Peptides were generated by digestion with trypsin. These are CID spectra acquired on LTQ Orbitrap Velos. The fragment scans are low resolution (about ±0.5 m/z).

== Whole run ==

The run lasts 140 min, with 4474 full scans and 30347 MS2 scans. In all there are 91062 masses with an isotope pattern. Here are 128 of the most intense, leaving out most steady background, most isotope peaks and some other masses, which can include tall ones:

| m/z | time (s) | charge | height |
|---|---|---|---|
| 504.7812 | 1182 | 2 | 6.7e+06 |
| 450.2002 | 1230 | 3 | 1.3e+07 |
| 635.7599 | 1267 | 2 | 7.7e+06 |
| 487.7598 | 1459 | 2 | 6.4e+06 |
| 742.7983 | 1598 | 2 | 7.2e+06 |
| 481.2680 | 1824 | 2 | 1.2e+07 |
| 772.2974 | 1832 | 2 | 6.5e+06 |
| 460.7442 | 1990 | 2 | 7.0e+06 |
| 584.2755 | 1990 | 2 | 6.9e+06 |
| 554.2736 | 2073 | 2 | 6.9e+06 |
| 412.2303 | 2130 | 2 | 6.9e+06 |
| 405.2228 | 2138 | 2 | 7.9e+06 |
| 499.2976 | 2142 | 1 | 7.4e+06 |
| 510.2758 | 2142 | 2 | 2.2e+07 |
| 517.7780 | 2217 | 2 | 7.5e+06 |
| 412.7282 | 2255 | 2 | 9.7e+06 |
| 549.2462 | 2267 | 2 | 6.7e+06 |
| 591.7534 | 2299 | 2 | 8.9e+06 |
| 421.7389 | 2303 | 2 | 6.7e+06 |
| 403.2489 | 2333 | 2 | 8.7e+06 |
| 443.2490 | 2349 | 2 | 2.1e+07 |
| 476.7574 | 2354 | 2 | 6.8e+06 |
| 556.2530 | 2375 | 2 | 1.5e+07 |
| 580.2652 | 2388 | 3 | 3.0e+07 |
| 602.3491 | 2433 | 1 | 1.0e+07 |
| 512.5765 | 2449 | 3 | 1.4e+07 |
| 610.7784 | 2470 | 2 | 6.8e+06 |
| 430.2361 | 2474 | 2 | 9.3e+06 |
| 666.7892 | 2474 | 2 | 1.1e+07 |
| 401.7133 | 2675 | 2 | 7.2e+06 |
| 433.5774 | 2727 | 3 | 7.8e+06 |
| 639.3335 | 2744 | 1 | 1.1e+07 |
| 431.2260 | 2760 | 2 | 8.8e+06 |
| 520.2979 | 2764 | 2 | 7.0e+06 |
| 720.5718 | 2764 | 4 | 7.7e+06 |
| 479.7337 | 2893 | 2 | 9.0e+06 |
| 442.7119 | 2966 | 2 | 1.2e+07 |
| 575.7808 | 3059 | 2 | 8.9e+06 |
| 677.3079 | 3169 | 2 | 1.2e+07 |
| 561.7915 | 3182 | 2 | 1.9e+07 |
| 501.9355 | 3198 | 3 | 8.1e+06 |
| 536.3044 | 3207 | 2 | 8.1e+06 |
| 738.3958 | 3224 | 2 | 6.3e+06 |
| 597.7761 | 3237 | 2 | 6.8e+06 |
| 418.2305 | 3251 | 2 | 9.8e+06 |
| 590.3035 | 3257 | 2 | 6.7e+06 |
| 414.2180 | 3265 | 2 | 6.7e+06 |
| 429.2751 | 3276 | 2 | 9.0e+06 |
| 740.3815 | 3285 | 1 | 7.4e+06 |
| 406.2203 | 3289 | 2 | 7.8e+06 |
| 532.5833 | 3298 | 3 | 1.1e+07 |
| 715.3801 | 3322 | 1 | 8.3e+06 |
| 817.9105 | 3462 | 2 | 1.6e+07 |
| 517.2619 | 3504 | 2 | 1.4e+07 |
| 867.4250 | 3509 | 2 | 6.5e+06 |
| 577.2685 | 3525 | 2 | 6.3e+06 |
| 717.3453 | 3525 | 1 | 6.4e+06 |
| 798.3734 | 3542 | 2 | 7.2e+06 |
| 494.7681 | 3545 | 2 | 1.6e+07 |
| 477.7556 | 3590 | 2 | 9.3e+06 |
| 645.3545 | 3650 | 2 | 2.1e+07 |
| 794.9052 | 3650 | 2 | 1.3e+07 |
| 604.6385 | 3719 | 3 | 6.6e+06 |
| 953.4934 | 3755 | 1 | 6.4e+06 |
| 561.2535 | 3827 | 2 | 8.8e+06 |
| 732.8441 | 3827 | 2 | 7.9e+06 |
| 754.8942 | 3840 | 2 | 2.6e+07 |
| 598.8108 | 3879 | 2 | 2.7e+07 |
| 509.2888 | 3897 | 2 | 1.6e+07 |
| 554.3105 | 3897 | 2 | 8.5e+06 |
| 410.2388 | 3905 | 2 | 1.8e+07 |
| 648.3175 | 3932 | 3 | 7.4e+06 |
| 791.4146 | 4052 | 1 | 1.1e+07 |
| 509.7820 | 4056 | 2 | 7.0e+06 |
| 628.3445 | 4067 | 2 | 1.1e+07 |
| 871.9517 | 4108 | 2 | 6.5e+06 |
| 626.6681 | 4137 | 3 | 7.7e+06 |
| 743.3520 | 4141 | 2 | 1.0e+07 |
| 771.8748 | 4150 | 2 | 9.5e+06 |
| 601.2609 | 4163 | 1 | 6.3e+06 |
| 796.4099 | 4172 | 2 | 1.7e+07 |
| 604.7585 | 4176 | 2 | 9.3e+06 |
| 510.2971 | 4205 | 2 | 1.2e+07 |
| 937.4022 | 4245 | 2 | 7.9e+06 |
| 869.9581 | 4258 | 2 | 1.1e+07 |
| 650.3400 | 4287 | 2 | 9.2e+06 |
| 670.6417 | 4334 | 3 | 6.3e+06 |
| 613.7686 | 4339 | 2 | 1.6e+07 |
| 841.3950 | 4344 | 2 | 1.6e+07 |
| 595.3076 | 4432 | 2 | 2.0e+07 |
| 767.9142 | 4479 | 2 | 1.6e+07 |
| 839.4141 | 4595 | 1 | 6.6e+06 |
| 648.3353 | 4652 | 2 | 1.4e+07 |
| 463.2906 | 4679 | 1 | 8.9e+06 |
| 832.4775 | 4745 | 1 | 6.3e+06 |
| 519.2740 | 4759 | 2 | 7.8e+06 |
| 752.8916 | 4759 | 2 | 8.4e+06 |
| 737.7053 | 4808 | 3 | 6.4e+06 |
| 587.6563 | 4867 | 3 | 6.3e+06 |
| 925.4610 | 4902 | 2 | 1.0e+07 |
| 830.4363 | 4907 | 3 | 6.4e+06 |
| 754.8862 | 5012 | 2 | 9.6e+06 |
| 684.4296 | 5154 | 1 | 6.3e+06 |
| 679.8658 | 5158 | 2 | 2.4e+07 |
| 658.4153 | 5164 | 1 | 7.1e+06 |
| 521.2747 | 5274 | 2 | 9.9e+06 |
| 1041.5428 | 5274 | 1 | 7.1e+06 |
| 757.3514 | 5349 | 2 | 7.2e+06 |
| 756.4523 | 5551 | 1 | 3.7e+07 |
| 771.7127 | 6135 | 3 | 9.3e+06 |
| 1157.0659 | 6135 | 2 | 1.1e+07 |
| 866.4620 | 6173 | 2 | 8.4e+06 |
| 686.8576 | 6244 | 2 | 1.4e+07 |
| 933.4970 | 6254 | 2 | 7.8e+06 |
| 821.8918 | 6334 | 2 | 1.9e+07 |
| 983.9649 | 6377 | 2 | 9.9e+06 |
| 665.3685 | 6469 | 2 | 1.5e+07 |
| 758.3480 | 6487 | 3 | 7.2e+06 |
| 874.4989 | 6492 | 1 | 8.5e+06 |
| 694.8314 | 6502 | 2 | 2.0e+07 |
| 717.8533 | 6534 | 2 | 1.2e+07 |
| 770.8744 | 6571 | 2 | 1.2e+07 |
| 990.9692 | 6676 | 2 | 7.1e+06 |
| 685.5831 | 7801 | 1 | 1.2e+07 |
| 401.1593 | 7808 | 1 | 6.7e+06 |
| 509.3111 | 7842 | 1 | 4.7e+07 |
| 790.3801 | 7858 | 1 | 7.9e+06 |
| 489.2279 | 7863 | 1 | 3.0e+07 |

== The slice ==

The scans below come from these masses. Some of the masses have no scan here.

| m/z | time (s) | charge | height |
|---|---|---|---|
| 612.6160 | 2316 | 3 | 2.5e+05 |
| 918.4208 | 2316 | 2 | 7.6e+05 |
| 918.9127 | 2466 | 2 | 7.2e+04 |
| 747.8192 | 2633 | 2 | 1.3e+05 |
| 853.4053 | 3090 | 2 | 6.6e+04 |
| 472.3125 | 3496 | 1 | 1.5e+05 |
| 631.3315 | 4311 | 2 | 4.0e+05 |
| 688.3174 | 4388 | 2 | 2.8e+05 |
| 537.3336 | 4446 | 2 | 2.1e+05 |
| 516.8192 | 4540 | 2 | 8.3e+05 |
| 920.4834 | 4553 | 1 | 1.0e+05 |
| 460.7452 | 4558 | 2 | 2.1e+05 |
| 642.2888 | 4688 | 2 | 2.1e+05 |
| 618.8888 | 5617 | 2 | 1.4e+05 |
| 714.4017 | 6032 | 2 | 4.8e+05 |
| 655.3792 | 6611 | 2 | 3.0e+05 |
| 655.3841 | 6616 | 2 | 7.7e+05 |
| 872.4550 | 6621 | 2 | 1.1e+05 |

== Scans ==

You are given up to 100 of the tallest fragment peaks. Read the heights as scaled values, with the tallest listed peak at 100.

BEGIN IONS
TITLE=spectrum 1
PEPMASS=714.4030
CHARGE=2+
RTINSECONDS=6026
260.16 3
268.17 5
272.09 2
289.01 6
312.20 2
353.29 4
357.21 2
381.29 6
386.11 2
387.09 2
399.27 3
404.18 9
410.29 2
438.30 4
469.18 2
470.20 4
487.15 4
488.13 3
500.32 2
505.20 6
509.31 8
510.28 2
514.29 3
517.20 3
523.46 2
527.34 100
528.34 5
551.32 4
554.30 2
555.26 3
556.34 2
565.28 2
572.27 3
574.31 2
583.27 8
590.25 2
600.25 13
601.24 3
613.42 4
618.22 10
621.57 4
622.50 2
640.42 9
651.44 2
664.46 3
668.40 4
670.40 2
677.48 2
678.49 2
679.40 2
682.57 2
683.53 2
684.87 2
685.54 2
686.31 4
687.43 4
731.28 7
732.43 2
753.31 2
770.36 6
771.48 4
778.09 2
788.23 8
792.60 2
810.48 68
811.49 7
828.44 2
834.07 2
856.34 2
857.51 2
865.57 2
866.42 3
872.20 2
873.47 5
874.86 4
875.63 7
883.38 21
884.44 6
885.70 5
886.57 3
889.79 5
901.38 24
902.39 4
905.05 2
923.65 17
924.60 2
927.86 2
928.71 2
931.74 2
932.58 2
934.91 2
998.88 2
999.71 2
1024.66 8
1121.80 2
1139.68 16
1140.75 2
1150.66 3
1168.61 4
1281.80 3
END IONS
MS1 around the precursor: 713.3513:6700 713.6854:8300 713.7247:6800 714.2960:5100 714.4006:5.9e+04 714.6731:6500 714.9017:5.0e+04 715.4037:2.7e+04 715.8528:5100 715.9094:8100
Proposed sequence: C(+57.02)QDTILGIPGILK [99%]
Peak annotations: 527.34 = y(5), 810.48 = y(8), 901.38 = b(8), 883.38 = b(8)-H2O, 923.65 = y(9), 1139.68 = y(11), 600.25 = b(5)-H2O, 618.22 = b(5), 640.42 = y(6), 404.18 = b(3), 1024.66 = y(10), 509.31 = y(5)-H2O, 731.28 = b(6), 811.49 = y(8) iso1, 770.36 = b(7)-H2O, 505.20 = b(4), 289.01 = b(2), 873.47 = a(8), 528.34 = y(5) iso1, 487.15 = b(4)-H2O, 1168.61 = b(11), 902.39 = b(8) iso1, 1150.66 = b(11)-H2O, 260.16 = y(2), 1281.80 = b(12), 590.25 = a(5), 387.09 = b(3)-NH3, 386.11 = b(3)-H2O, 924.60 = y(9) iso1, 1140.75 = y(11) iso1, 732.43 = b(6) iso1

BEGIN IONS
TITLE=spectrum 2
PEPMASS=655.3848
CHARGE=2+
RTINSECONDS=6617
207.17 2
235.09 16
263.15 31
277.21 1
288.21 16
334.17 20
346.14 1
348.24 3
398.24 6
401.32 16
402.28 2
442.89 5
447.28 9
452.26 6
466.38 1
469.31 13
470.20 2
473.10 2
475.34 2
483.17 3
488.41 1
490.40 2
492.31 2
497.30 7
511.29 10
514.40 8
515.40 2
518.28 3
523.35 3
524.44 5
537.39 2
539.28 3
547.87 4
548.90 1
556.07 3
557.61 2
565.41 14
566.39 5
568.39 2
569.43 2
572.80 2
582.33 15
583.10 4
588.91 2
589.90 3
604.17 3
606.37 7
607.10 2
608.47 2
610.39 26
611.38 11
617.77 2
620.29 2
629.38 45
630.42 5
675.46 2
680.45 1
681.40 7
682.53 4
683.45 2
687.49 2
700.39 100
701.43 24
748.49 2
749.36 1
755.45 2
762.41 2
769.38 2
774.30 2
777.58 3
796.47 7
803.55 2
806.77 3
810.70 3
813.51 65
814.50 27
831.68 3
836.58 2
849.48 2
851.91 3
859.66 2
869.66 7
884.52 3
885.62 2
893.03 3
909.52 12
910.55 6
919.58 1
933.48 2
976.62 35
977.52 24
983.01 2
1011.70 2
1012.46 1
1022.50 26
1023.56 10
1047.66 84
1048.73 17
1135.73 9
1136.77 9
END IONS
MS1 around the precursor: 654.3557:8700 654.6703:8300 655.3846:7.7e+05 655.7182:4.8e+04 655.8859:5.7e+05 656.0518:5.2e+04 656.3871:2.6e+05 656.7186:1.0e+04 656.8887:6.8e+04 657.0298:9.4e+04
Proposed sequence: VYAYLADLLLR [90%]
Peak annotations: 700.39 = y(6), 1047.66 = y(9), 813.51 = y(7), 629.38 = y(5), 976.62 = y(8), 263.15 = b(2), 814.50 = y(7) iso1, 1022.50 = b(9), 610.39 = b(5), 701.43 = y(6) iso1, 977.52 = y(8) iso1, 334.17 = b(3), 1048.73 = y(9) iso1, 401.32 = y(3), 235.09 = a(2), 288.21 = y(2), 582.33 = a(5), 469.31 = a(4), 909.52 = b(8), 1023.56 = b(9) iso1, 1135.73 = b(10), 514.40 = y(4), 497.30 = b(4), 681.40 = b(6), 910.55 = b(8) iso1, 524.44 = y(9)²⁺, 630.42 = y(5) iso1, 515.40 = y(4) iso1, 402.28 = y(3) iso1

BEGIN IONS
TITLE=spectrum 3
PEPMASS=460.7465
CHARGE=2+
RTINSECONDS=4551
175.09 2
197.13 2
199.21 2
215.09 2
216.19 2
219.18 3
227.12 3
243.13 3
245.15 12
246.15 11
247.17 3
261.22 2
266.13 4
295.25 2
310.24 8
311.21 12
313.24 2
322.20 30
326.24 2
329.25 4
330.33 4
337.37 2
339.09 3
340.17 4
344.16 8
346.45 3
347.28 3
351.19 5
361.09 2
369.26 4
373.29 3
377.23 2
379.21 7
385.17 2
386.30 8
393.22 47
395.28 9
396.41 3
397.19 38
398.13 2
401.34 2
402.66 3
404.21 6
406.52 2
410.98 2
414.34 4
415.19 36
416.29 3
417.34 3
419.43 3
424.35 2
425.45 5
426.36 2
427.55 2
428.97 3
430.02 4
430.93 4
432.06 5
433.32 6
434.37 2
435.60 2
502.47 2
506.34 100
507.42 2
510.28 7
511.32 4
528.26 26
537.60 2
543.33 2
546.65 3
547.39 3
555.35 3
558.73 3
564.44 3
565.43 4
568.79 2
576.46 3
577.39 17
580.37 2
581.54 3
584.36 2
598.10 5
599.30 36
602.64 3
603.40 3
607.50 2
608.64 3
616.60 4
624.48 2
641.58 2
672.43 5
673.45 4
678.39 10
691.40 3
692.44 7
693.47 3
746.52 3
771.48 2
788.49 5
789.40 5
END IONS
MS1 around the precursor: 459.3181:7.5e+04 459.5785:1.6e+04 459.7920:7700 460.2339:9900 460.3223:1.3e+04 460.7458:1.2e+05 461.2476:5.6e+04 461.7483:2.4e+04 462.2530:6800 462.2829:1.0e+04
Proposed sequence: (+42.01)-AETAIAFR [99%]
Peak annotations: 506.34 = y(4), 393.22 = y(3), 397.19 = b(4)-H2O, 415.19 = b(4), 599.30 = b(6), 322.20 = y(2), 528.26 = b(5), 577.39 = y(5), 678.39 = y(6), 395.28 = y(7)-H2O²⁺, 344.16 = b(3), 510.28 = b(5)-H2O, 789.40 = y(7)-H2O, 416.29 = b(4) iso1, 243.13 = b(2), 175.09 = y(1), 215.09 = a(2), 507.42 = y(4) iso1, 398.13 = b(4)-H2O iso1

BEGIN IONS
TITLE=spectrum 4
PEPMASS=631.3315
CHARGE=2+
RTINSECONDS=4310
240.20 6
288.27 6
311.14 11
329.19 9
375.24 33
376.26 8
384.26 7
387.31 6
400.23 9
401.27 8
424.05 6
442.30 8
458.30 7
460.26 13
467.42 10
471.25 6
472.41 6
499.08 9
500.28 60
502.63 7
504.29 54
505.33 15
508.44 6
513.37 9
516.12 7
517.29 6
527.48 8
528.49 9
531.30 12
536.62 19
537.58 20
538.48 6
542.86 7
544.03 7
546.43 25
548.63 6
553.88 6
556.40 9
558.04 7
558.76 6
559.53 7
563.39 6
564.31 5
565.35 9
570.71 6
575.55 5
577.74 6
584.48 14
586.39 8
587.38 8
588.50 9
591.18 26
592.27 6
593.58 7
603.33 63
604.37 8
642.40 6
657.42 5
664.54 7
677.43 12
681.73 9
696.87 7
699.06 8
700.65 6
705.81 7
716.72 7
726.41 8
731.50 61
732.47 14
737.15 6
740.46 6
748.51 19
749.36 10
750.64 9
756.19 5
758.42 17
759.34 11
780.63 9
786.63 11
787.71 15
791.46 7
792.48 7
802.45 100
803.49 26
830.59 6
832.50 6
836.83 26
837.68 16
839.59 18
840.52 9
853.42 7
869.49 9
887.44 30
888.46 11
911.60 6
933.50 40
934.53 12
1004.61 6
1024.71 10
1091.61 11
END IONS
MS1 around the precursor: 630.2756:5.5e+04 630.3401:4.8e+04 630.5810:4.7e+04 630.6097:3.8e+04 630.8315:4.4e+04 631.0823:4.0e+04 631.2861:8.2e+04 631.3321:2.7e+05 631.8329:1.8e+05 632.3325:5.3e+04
Proposed sequence: GLSAMAQVESLR [99%]
Peak annotations: 802.45 = y(7), 603.33 = y(5), 731.50 = y(6), 504.29 = y(4), 933.50 = y(8), 375.24 = y(3), 887.44 = b(9), 803.49 = y(7) iso1, 546.43 = y(10)²⁺, 758.42 = b(8), 505.33 = y(4) iso1, 732.47 = y(6) iso1, 460.26 = b(5), 531.30 = b(6), 934.53 = y(8) iso1, 311.14 = b(4)-H2O, 1091.61 = y(10), 888.46 = b(9) iso1, 467.42 = y(8)²⁺, 329.19 = b(4), 869.49 = b(9)-H2O, 442.30 = b(5)-H2O, 376.26 = y(3) iso1, 604.37 = y(5) iso1, 1004.61 = y(9), 740.46 = b(8)-H2O, 642.40 = b(7)-NH3, 240.20 = b(3)-H2O, 288.27 = y(2)

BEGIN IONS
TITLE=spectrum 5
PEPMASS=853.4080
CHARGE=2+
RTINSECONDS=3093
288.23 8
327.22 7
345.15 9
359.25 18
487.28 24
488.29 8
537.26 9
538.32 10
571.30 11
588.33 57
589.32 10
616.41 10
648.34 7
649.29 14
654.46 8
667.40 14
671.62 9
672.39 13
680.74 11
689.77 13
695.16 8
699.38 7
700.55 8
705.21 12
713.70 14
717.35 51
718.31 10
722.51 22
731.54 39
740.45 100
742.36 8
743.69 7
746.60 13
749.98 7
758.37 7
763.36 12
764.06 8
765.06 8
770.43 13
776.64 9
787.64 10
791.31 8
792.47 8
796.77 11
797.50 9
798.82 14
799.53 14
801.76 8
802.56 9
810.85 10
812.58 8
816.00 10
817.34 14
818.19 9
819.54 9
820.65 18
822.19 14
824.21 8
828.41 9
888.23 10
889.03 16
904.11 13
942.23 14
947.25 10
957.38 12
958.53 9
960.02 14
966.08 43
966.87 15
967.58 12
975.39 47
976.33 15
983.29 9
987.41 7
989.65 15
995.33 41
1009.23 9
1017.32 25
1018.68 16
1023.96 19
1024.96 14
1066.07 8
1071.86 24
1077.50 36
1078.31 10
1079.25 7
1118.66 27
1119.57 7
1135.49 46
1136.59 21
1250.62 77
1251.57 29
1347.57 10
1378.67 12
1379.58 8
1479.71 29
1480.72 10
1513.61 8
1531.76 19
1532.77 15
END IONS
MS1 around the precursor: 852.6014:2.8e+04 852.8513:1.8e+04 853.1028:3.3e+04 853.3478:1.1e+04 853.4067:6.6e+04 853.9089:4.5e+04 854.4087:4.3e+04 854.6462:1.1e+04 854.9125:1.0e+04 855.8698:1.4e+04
Proposed sequence: LITQDC(+57.02)EEETQAIR [99%]
Peak annotations: 740.45 = y(12)²⁺, 1250.62 = y(10), 588.33 = y(5), 717.35 = y(6), 975.39 = y(8), 1135.49 = y(9), 731.54 = b(6), 1479.71 = y(12), 1251.57 = y(10) iso1, 1118.66 = b(9) or y(9)-NH3, 487.28 = y(4), 1136.59 = y(9) iso1, 1531.76 = b(13), 359.25 = y(3), 989.65 = b(8), 976.33 = y(8) iso1, 1532.77 = b(13) iso1, 1378.67 = y(11), 571.30 = b(5), 1480.72 = y(12) iso1, 589.32 = y(5) iso1, 718.31 = y(6) iso1, 1347.57 = b(11), 828.41 = y(7)-H2O, 288.23 = y(2), 1379.58 = y(11) iso1, 699.38 = y(6)-H2O

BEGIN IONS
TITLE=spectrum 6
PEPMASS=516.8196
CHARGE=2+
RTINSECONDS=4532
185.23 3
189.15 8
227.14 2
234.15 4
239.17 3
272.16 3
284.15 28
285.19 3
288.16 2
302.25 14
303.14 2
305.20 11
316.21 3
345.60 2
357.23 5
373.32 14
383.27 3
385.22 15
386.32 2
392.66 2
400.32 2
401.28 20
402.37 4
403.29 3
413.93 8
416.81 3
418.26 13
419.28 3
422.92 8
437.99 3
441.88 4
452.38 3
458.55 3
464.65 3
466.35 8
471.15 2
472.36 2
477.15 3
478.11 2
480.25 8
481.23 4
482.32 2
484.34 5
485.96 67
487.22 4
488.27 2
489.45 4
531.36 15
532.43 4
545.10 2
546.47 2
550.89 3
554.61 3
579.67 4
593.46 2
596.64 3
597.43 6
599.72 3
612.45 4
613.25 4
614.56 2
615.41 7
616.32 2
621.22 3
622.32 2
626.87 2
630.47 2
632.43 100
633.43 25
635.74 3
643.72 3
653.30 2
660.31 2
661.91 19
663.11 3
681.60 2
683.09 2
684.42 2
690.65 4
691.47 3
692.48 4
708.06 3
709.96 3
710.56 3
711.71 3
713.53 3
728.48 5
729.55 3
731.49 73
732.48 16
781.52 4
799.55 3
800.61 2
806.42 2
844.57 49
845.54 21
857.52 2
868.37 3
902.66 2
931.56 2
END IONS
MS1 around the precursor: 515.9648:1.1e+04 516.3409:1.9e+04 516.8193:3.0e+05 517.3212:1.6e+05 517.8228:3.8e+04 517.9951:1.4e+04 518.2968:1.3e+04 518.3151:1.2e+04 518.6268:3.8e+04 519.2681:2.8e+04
Proposed sequence: TSLVTILASK [99%]
Peak annotations: 632.43 = y(6), 731.49 = y(7), 844.57 = y(8), 284.15 = b(3)-H2O, 633.43 = y(6) iso1, 845.54 = y(8) iso1, 401.28 = b(4), 732.48 = y(7) iso1, 531.36 = y(5), 302.25 = b(3), 373.32 = a(4), 418.26 = y(4), 305.20 = y(3), 189.15 = b(2), 597.43 = b(6)-H2O, 728.48 = b(7), 484.34 = b(5)-H2O, 234.15 = y(2), 402.37 = b(4) iso1, 532.43 = y(5) iso1, 781.52 = b(8)-H2O, 383.27 = b(4)-H2O, 799.55 = b(8), 729.55 = b(7) iso1, 419.28 = y(4) iso1, 400.32 = y(4)-H2O, 931.56 = y(9), 288.16 = y(3)-NH3

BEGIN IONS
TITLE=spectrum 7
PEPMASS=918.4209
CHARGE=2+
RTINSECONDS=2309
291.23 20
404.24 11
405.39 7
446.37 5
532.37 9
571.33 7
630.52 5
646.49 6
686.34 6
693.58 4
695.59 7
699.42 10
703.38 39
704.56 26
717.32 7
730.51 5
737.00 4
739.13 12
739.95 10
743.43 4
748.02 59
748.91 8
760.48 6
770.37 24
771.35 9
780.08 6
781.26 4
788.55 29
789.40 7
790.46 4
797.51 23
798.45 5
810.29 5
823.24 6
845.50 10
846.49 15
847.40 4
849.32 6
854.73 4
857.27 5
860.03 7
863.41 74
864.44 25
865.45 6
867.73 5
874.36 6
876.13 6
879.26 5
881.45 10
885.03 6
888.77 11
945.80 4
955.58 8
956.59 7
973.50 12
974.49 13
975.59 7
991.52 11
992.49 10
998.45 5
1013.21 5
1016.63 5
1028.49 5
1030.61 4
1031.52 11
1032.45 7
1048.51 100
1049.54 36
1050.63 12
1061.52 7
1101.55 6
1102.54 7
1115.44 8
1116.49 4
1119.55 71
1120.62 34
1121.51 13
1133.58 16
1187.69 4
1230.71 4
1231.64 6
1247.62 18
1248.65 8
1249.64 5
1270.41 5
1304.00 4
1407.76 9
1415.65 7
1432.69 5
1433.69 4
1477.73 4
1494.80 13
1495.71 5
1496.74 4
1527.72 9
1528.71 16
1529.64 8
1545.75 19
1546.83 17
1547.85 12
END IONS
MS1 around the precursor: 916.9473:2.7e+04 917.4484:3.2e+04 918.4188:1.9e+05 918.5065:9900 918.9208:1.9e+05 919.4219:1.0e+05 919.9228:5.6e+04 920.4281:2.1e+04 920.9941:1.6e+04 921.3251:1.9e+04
Proposed sequence: EIVSC(+57.02)QAGQC(+57.02)GNQIGSK [99%]
Peak annotations: 1048.51 = y(10), 863.41 = y(8), 1119.55 = y(11), 748.02 = y(14)²⁺, 703.38 = y(7), 1049.54 = y(10) iso1, 1120.62 = y(11) iso1, 788.55 = b(7) or y(15)-H2O²⁺, 864.44 = y(8) iso1, 770.37 = b(7)-H2O, 797.51 = y(15)²⁺, 291.23 = y(3), 1545.75 = b(14), 1247.62 = y(12), 1546.83 = b(14) iso1, 1133.58 = b(10), 1528.71 = b(14)-NH3, 846.49 = y(8)-NH3, 974.49 = y(9)-NH3, 1494.80 = y(14), 973.50 = b(9), 404.24 = y(4), 991.52 = y(9), 1031.52 = y(10)-NH3, 699.42 = b(6)-H2O, 1407.76 = y(13), 532.37 = y(5), 1527.72 = b(14)-H2O, 1248.65 = y(12) iso1, 1529.64 = b(14)-NH3 iso1, 1115.44 = b(10)-H2O, 975.59 = y(9)-NH3 iso1, 1102.54 = y(11)-NH3, 571.33 = b(5)-H2O, 1415.65 = b(13)-NH3, 1032.45 = y(10)-NH3 iso1, 717.32 = b(6), 1101.55 = y(11)-H2O, 646.49 = y(6), 760.48 = a(7), 686.34 = y(7)-NH3, 1432.69 = b(13), 1495.71 = y(14) iso1, 1030.61 = y(10)-H2O, 1477.73 = y(14)-NH3, 1433.69 = b(13) iso1, 847.40 = y(8)-NH3 iso1

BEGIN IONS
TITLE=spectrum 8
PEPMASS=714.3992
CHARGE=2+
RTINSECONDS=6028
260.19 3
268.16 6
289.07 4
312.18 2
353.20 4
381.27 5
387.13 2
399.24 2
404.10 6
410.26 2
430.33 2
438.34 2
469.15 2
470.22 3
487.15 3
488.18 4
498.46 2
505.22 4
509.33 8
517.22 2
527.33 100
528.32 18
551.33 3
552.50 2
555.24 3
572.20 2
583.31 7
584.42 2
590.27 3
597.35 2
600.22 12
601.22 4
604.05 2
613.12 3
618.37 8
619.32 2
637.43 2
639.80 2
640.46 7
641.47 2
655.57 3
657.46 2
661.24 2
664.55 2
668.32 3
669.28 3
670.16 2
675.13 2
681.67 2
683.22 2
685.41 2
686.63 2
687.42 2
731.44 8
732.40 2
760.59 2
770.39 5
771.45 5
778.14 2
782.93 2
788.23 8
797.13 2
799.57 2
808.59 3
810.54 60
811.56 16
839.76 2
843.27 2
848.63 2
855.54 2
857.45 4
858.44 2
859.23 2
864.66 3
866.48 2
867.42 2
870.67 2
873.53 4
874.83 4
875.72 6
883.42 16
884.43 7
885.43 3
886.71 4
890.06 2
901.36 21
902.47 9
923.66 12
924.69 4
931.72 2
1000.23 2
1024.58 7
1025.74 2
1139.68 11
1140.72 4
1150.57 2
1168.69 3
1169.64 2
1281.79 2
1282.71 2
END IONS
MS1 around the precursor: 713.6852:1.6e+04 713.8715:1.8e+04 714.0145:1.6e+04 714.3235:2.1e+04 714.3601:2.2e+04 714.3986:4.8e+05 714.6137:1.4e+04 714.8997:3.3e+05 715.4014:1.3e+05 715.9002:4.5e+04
Same precursor as scan 1 and at about the same time. Shared peaks include that scan's b(12), y(2), y(5), y(6), y(8), y(9), y(10) and y(11).
Proposed sequence: C(+57.02)QDTILGIPGILK [99%]
Peak annotations: 527.33 = y(5), 810.54 = y(8), 901.36 = b(8), 528.32 = y(5) iso1, 883.42 = b(8)-H2O, 811.56 = y(8) iso1, 923.66 = y(9), 600.22 = b(5)-H2O, 1139.68 = y(11), 902.47 = b(8) iso1, 731.44 = b(6), 618.37 = b(5), 509.33 = y(5)-H2O, 1024.58 = y(10), 640.46 = y(6), 404.10 = b(3), 770.39 = b(7)-H2O, 505.22 = b(4), 289.07 = b(2), 1140.72 = y(11) iso1, 488.18 = b(4)-NH3, 924.69 = y(9) iso1, 590.27 = a(5), 1168.69 = b(11), 487.15 = b(4)-H2O, 260.19 = y(2), 1025.74 = y(10) iso1, 387.13 = b(3)-NH3, 1281.79 = b(12), 1282.71 = b(12) iso1, 1169.64 = b(11) iso1, 430.33 = y(4), 732.40 = b(6) iso1, 619.32 = b(5) iso1, 641.47 = y(6) iso1

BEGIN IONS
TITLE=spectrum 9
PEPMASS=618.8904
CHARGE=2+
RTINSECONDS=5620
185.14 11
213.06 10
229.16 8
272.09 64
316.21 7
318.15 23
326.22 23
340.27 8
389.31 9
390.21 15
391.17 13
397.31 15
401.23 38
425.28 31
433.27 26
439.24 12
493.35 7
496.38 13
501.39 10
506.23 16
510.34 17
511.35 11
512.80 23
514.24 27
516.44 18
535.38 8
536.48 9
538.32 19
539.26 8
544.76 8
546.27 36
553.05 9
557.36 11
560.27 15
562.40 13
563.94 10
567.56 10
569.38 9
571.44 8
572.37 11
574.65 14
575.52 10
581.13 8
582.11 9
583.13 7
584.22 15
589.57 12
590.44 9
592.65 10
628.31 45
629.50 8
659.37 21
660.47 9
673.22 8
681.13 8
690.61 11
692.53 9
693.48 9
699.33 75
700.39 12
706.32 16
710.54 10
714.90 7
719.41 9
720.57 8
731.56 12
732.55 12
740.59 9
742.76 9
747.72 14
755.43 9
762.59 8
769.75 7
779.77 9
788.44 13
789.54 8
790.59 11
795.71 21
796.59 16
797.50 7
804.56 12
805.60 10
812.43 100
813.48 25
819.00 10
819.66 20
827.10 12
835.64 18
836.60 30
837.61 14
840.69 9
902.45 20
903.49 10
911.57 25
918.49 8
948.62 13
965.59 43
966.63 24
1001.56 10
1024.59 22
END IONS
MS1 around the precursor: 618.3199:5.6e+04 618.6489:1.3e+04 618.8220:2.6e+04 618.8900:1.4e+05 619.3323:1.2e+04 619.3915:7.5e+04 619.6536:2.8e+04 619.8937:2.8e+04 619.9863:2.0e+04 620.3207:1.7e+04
Proposed sequence: LVLVIANLEPR [99%]
Peak annotations: 812.43 = y(7), 699.33 = y(6), 272.09 = y(2), 628.31 = y(5), 965.59 = b(9), 401.23 = y(3), 425.28 = b(4), 836.60 = b(8), 514.24 = y(4), 911.57 = y(8), 813.48 = y(7) iso1, 966.63 = b(9) iso1, 512.80 = y(9)²⁺, 326.22 = b(3), 1024.59 = y(9), 538.32 = b(5), 397.31 = a(4), 837.61 = b(8) iso1, 700.39 = y(6) iso1, 185.14 = a(2), 213.06 = b(2), 629.50 = y(5) iso1, 539.26 = b(5) iso1

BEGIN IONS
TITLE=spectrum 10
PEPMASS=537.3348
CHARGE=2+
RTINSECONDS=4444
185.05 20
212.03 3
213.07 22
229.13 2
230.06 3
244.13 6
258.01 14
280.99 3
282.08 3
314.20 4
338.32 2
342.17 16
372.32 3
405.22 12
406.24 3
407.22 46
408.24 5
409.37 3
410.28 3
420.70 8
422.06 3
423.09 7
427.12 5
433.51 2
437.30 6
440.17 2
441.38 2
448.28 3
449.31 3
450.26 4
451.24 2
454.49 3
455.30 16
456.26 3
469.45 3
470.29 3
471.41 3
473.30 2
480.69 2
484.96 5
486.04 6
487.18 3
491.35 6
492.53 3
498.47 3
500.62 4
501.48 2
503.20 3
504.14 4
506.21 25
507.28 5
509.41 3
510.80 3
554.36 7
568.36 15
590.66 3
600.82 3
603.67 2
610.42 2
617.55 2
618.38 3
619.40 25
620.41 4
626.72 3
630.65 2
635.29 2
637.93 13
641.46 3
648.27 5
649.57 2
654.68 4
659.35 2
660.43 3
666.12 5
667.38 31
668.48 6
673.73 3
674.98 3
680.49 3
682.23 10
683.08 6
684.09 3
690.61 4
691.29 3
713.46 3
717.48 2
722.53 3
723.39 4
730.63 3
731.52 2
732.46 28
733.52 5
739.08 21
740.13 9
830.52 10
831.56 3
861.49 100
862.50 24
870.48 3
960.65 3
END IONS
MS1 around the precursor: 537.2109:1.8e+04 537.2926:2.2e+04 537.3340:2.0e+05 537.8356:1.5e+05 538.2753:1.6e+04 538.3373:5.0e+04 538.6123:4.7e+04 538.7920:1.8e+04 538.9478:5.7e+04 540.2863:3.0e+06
Proposed sequence: LVEIIVYPK [99%]
Peak annotations: 861.49 = y(7), 407.22 = y(3), 667.38 = b(6), 732.46 = y(6), 506.21 = y(4), 619.40 = y(5), 862.50 = y(7) iso1, 213.07 = b(2), 185.05 = a(2), 342.17 = b(3), 455.30 = b(4), 568.36 = b(5), 830.52 = b(7), 437.30 = b(4)-H2O, 668.48 = b(6) iso1, 244.13 = y(2), 507.28 = y(4) iso1, 733.52 = y(6) iso1, 408.24 = y(3) iso1, 620.41 = y(5) iso1, 314.20 = a(3), 960.65 = y(8), 456.26 = b(4) iso1, 831.56 = b(7) iso1

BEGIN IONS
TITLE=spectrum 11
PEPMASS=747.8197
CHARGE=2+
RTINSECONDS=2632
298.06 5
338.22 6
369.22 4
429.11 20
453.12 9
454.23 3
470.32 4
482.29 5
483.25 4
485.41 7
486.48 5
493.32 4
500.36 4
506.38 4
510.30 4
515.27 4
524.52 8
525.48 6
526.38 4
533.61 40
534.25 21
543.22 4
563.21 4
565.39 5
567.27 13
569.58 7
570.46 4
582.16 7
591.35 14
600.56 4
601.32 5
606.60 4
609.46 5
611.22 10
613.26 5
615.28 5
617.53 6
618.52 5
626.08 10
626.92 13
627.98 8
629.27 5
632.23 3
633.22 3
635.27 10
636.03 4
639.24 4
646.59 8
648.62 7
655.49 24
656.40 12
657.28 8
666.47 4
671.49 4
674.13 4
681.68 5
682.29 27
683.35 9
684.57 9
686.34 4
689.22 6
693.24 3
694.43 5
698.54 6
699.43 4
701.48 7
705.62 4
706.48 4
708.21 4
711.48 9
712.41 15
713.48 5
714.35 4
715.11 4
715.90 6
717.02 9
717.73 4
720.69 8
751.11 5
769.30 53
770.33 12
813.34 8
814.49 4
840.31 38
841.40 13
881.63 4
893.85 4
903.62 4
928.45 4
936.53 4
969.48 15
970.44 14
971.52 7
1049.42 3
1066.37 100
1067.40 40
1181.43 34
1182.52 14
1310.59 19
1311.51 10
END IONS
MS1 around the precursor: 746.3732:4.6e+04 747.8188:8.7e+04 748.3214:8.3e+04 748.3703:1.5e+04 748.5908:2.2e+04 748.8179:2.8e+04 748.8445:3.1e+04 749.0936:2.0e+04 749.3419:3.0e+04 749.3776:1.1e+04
Proposed sequence: AIEDPEASDNDRY [99%]
Peak annotations: 1066.37 = y(9), 769.30 = y(6), 533.61 = y(9)²⁺, 1067.40 = y(9) iso1, 840.31 = y(7), 1181.43 = y(10), 682.29 = y(5), 655.49 = b(6) or y(11)²⁺, 429.11 = b(4), 1310.59 = y(11), 969.48 = y(8), 712.41 = y(12)²⁺, 591.35 = y(10)²⁺, 1182.52 = y(10) iso1, 567.27 = y(4), 841.40 = y(7) iso1, 770.33 = y(6) iso1, 1311.51 = y(11) iso1, 683.35 = y(5) iso1, 453.12 = y(3), 813.34 = b(8), 338.22 = y(2), 928.45 = b(9), 814.49 = b(8) iso1, 454.23 = y(3) iso1, 1049.42 = y(9)-NH3

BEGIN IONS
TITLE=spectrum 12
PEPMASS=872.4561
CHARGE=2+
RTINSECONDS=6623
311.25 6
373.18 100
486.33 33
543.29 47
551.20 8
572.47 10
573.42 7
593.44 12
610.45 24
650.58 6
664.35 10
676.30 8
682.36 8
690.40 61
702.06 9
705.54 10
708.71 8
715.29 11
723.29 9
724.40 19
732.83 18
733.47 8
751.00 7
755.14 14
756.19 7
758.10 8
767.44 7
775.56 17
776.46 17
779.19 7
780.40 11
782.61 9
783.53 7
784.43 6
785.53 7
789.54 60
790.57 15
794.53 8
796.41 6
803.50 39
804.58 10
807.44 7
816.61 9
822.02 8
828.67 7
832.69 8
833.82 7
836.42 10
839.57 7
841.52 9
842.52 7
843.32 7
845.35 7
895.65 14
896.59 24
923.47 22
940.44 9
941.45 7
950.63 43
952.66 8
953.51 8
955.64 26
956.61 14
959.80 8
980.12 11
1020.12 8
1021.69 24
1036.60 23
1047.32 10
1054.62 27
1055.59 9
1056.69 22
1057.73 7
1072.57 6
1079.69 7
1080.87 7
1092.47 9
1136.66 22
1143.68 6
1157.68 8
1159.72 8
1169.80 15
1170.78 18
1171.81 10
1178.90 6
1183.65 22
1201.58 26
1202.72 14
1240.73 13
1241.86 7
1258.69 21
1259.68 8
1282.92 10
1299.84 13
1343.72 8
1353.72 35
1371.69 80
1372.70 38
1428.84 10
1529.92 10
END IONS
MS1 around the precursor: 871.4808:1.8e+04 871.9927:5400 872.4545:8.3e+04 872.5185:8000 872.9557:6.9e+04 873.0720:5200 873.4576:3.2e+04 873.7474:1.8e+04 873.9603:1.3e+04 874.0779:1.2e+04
Proposed sequence: TLTEYDAFLFGIPTR [99%]
Peak annotations: 373.18 = y(3), 1371.69 = b(12), 690.40 = y(6), 543.29 = y(5), 950.63 = y(8), 803.50 = y(7), 1372.70 = b(12) iso1, 1353.72 = b(12)-H2O, 486.33 = y(4), 1054.62 = b(9), 1201.58 = b(10), 1021.69 = y(9), 1036.60 = b(9)-H2O, 1183.65 = b(10)-H2O, 1136.66 = y(10), 923.47 = b(8)-H2O, 1258.69 = b(11), 1202.72 = b(10) iso1, 1299.84 = y(11), 804.58 = y(7) iso1, 1529.92 = y(13), 1428.84 = y(12), 723.29 = b(6), 1055.59 = b(9) iso1, 1259.68 = b(11) iso1, 1343.72 = a(12), 822.02 = y(14)²⁺, 941.45 = b(8), 785.53 = y(7)-H2O, 650.58 = y(11)²⁺

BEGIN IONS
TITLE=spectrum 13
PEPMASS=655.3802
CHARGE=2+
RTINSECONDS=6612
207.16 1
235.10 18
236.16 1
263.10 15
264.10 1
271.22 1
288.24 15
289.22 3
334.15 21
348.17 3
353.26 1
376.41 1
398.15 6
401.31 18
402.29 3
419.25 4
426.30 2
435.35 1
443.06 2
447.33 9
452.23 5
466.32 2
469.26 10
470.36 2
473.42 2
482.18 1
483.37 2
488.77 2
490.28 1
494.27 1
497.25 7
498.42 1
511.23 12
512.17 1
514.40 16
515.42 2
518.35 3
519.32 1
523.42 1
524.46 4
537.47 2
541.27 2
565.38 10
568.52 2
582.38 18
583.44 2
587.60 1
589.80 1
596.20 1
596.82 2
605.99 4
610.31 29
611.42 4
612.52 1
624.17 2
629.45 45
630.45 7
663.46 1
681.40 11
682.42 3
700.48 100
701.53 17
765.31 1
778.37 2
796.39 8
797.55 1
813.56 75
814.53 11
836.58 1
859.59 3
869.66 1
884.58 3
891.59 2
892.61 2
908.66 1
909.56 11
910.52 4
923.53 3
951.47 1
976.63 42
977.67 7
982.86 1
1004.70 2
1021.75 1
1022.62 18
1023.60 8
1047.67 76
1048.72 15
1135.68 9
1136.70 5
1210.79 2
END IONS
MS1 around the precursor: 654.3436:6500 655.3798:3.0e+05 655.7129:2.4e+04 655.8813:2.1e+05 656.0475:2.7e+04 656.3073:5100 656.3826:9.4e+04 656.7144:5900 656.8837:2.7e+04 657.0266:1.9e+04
Same precursor as scan 2 and at about the same time. The peaks in common include scan 2's y(3), y(4), y(5), y(6), y(7), y(8), y(9) and y(9)²⁺.
Proposed sequence: VYAYLADLLLR [99%]
Peak annotations: 700.48 = y(6), 1047.67 = y(9), 813.56 = y(7), 629.45 = y(5), 976.63 = y(8), 610.31 = b(5), 334.15 = b(3), 1022.62 = b(9), 235.10 = a(2), 401.31 = y(3), 582.38 = a(5), 701.53 = y(6) iso1, 514.40 = y(4), 263.10 = b(2), 288.24 = y(2), 1048.72 = y(9) iso1, 681.40 = b(6), 909.56 = b(8), 814.53 = y(7) iso1, 469.26 = a(4), 1135.68 = b(10), 1023.60 = b(9) iso1, 796.39 = b(7), 630.45 = y(5) iso1, 977.67 = y(8) iso1, 497.25 = b(4), 1136.70 = b(10) iso1, 605.99 = y(10)²⁺, 524.46 = y(9)²⁺, 910.52 = b(8) iso1, 402.29 = y(3) iso1, 778.37 = b(7)-H2O, 1210.79 = y(10), 891.59 = b(8)-H2O, 515.42 = y(4) iso1, 797.55 = b(7) iso1, 498.42 = b(4) iso1

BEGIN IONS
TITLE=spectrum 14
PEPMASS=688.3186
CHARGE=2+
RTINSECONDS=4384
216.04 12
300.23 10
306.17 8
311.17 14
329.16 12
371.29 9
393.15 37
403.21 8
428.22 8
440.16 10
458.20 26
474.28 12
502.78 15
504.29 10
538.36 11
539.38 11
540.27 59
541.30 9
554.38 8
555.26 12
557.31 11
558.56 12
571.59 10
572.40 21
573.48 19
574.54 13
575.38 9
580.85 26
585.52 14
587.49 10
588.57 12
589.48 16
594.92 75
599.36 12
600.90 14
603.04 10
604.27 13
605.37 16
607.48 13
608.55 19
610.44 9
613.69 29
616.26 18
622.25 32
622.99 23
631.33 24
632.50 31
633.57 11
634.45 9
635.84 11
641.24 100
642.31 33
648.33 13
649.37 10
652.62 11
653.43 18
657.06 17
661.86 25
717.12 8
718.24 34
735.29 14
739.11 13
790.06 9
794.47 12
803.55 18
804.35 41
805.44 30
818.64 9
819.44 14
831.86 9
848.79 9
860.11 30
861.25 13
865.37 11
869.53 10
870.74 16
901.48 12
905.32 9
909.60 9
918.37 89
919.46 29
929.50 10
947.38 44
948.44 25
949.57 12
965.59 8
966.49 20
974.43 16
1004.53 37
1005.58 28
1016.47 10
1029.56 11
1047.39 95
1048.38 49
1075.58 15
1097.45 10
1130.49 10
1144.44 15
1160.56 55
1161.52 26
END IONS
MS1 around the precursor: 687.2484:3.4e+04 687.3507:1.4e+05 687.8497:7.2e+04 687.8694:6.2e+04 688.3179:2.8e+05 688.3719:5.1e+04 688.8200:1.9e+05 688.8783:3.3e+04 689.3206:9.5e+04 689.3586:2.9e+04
Proposed sequence: NTLENYTFSMR [99%]
Peak annotations: 641.24 = y(5), 1047.39 = y(8), 918.37 = y(7), 540.27 = y(4), 1160.56 = y(9), 1048.38 = y(8) iso1, 804.35 = y(6), 393.15 = y(3), 718.24 = b(6)-NH3, 642.31 = y(5) iso1, 919.46 = y(7) iso1, 1161.52 = y(9) iso1, 580.85 = y(9)²⁺, 458.20 = b(4), 735.29 = b(6), 311.17 = b(3)-H2O, 216.04 = b(2), 329.16 = b(3), 555.26 = b(5)-NH3, 440.16 = b(4)-H2O, 541.30 = y(4) iso1, 306.17 = y(2)

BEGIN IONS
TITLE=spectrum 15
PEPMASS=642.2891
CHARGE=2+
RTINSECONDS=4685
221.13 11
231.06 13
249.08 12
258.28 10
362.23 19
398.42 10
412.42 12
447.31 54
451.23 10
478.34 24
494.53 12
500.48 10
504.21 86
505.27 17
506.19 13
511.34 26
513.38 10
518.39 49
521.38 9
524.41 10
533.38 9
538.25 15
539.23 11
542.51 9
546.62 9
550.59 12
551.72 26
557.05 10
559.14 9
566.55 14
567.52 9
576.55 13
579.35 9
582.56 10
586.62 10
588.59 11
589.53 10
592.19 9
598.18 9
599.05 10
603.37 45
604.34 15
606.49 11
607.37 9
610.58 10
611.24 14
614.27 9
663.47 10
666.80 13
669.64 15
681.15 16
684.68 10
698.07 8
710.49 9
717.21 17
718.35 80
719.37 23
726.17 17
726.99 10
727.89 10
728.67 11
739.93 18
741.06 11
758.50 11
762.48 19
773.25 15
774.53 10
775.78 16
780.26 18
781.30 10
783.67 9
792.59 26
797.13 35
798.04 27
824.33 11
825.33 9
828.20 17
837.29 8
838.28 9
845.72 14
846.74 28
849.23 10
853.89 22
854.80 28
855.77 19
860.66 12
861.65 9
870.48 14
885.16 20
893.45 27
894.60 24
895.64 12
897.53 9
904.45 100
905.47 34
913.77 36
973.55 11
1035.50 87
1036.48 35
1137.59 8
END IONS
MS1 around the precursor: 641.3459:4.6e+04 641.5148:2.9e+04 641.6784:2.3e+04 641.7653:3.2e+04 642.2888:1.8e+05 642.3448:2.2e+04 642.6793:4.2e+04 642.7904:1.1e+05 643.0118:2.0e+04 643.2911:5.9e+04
Proposed sequence: FTMWDVGGQDK [99%]
Peak annotations: 904.45 = y(8), 1035.50 = y(9), 504.21 = y(5), 718.35 = y(7), 447.31 = y(4), 518.39 = y(9)²⁺, 603.37 = y(6), 1036.48 = y(9) iso1, 905.47 = y(8) iso1, 719.37 = y(7) iso1, 362.23 = b(3)-H2O, 505.27 = y(5) iso1, 604.34 = y(6) iso1, 538.25 = a(4), 231.06 = b(2)-H2O, 249.08 = b(2), 221.13 = a(2), 1137.59 = b(10)

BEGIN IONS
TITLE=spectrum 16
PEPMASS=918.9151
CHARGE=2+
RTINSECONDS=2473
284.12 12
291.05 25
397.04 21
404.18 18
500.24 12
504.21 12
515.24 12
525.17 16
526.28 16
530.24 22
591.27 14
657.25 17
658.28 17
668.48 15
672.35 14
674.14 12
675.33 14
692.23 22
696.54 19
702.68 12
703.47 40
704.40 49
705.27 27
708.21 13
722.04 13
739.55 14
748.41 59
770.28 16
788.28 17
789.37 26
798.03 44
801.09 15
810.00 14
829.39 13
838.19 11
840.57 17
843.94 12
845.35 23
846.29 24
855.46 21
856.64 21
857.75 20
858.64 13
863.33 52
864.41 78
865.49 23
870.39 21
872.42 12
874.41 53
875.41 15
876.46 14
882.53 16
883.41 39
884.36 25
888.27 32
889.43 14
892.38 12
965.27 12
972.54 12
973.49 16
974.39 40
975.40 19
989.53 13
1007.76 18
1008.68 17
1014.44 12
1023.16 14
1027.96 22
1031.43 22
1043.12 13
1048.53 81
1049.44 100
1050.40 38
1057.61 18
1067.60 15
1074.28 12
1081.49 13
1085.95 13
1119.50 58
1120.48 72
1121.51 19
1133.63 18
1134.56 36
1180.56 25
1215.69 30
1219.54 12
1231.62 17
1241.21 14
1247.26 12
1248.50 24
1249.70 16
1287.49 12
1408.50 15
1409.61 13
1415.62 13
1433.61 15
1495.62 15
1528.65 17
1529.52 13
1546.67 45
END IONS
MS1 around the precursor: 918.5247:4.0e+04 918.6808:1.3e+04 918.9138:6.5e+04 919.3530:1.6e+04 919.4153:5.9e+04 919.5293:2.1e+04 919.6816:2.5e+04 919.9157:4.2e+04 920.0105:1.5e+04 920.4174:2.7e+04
Proposed sequence: EIVSC(+57.02)QAGQC(+57.02)GNQ(+0.98)IGSK [30%] / EIVSC(+57.02)QAGQ(+0.98)C(+57.02)GNQIGSK [20%] / EIVSC(+57.02)Q(+0.98)AGQC(+57.02)GNQIGSK [20%] / EIVSC(+57.02)QAGQC(+57.02)GN(+0.98)QIGSK [20%]
Localization is not certain.
Peak annotations, taking the likeliest candidate: 1049.44 = y(10), 864.41 = y(8), 1120.48 = y(11), 748.41 = y(14)²⁺, 704.40 = y(7), 1546.67 = b(14), 798.03 = y(15)²⁺, 1050.40 = y(10) iso1, 705.27 = y(7) iso1, 291.05 = y(3), 1248.50 = y(12), 865.49 = y(8) iso1, 845.35 = b(8), 1031.43 = y(10)-H2O, 1121.51 = y(11) iso1, 404.18 = y(4), 788.28 = b(7), 1528.65 = b(14)-H2O, 973.49 = b(9), 770.28 = b(7)-H2O, 525.17 = y(10)²⁺, 1433.61 = b(13), 1408.50 = y(13), 1495.62 = y(14), 1415.62 = b(13)-H2O, 1529.52 = b(14)-H2O iso1, 1409.61 = y(13) iso1, 1287.49 = b(12)-NH3, 515.24 = y(5)-H2O

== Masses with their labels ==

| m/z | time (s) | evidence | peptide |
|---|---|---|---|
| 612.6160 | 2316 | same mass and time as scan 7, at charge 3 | EIVSC(+57.02)QAGQC(+57.02)GNQIGSK |
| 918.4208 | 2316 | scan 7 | EIVSC(+57.02)QAGQC(+57.02)GNQIGSK |
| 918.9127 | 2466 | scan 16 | EIVSC(+57.02)QAGQC(+57.02)GNQ(+0.98)IGSK (site uncertain) |
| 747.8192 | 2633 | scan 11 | AIEDPEASDNDRY |
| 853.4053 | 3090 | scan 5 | LITQDC(+57.02)EEETQAIR |
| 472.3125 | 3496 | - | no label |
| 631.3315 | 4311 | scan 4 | GLSAMAQVESLR |
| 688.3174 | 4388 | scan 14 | NTLENYTFSMR |
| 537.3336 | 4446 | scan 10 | LVEIIVYPK |
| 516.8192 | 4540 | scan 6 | TSLVTILASK |
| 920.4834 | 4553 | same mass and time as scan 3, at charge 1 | (+42.01)-AETAIAFR |
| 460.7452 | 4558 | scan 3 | (+42.01)-AETAIAFR |
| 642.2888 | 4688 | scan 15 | FTMWDVGGQDK |
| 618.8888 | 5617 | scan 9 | LVLVIANLEPR |
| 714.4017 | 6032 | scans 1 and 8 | C(+57.02)QDTILGIPGILK |
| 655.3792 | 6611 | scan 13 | VYAYLADLLLR |
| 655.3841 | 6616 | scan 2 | VYAYLADLLLR |
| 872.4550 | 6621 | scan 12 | TLTEYDAFLFGIPTR |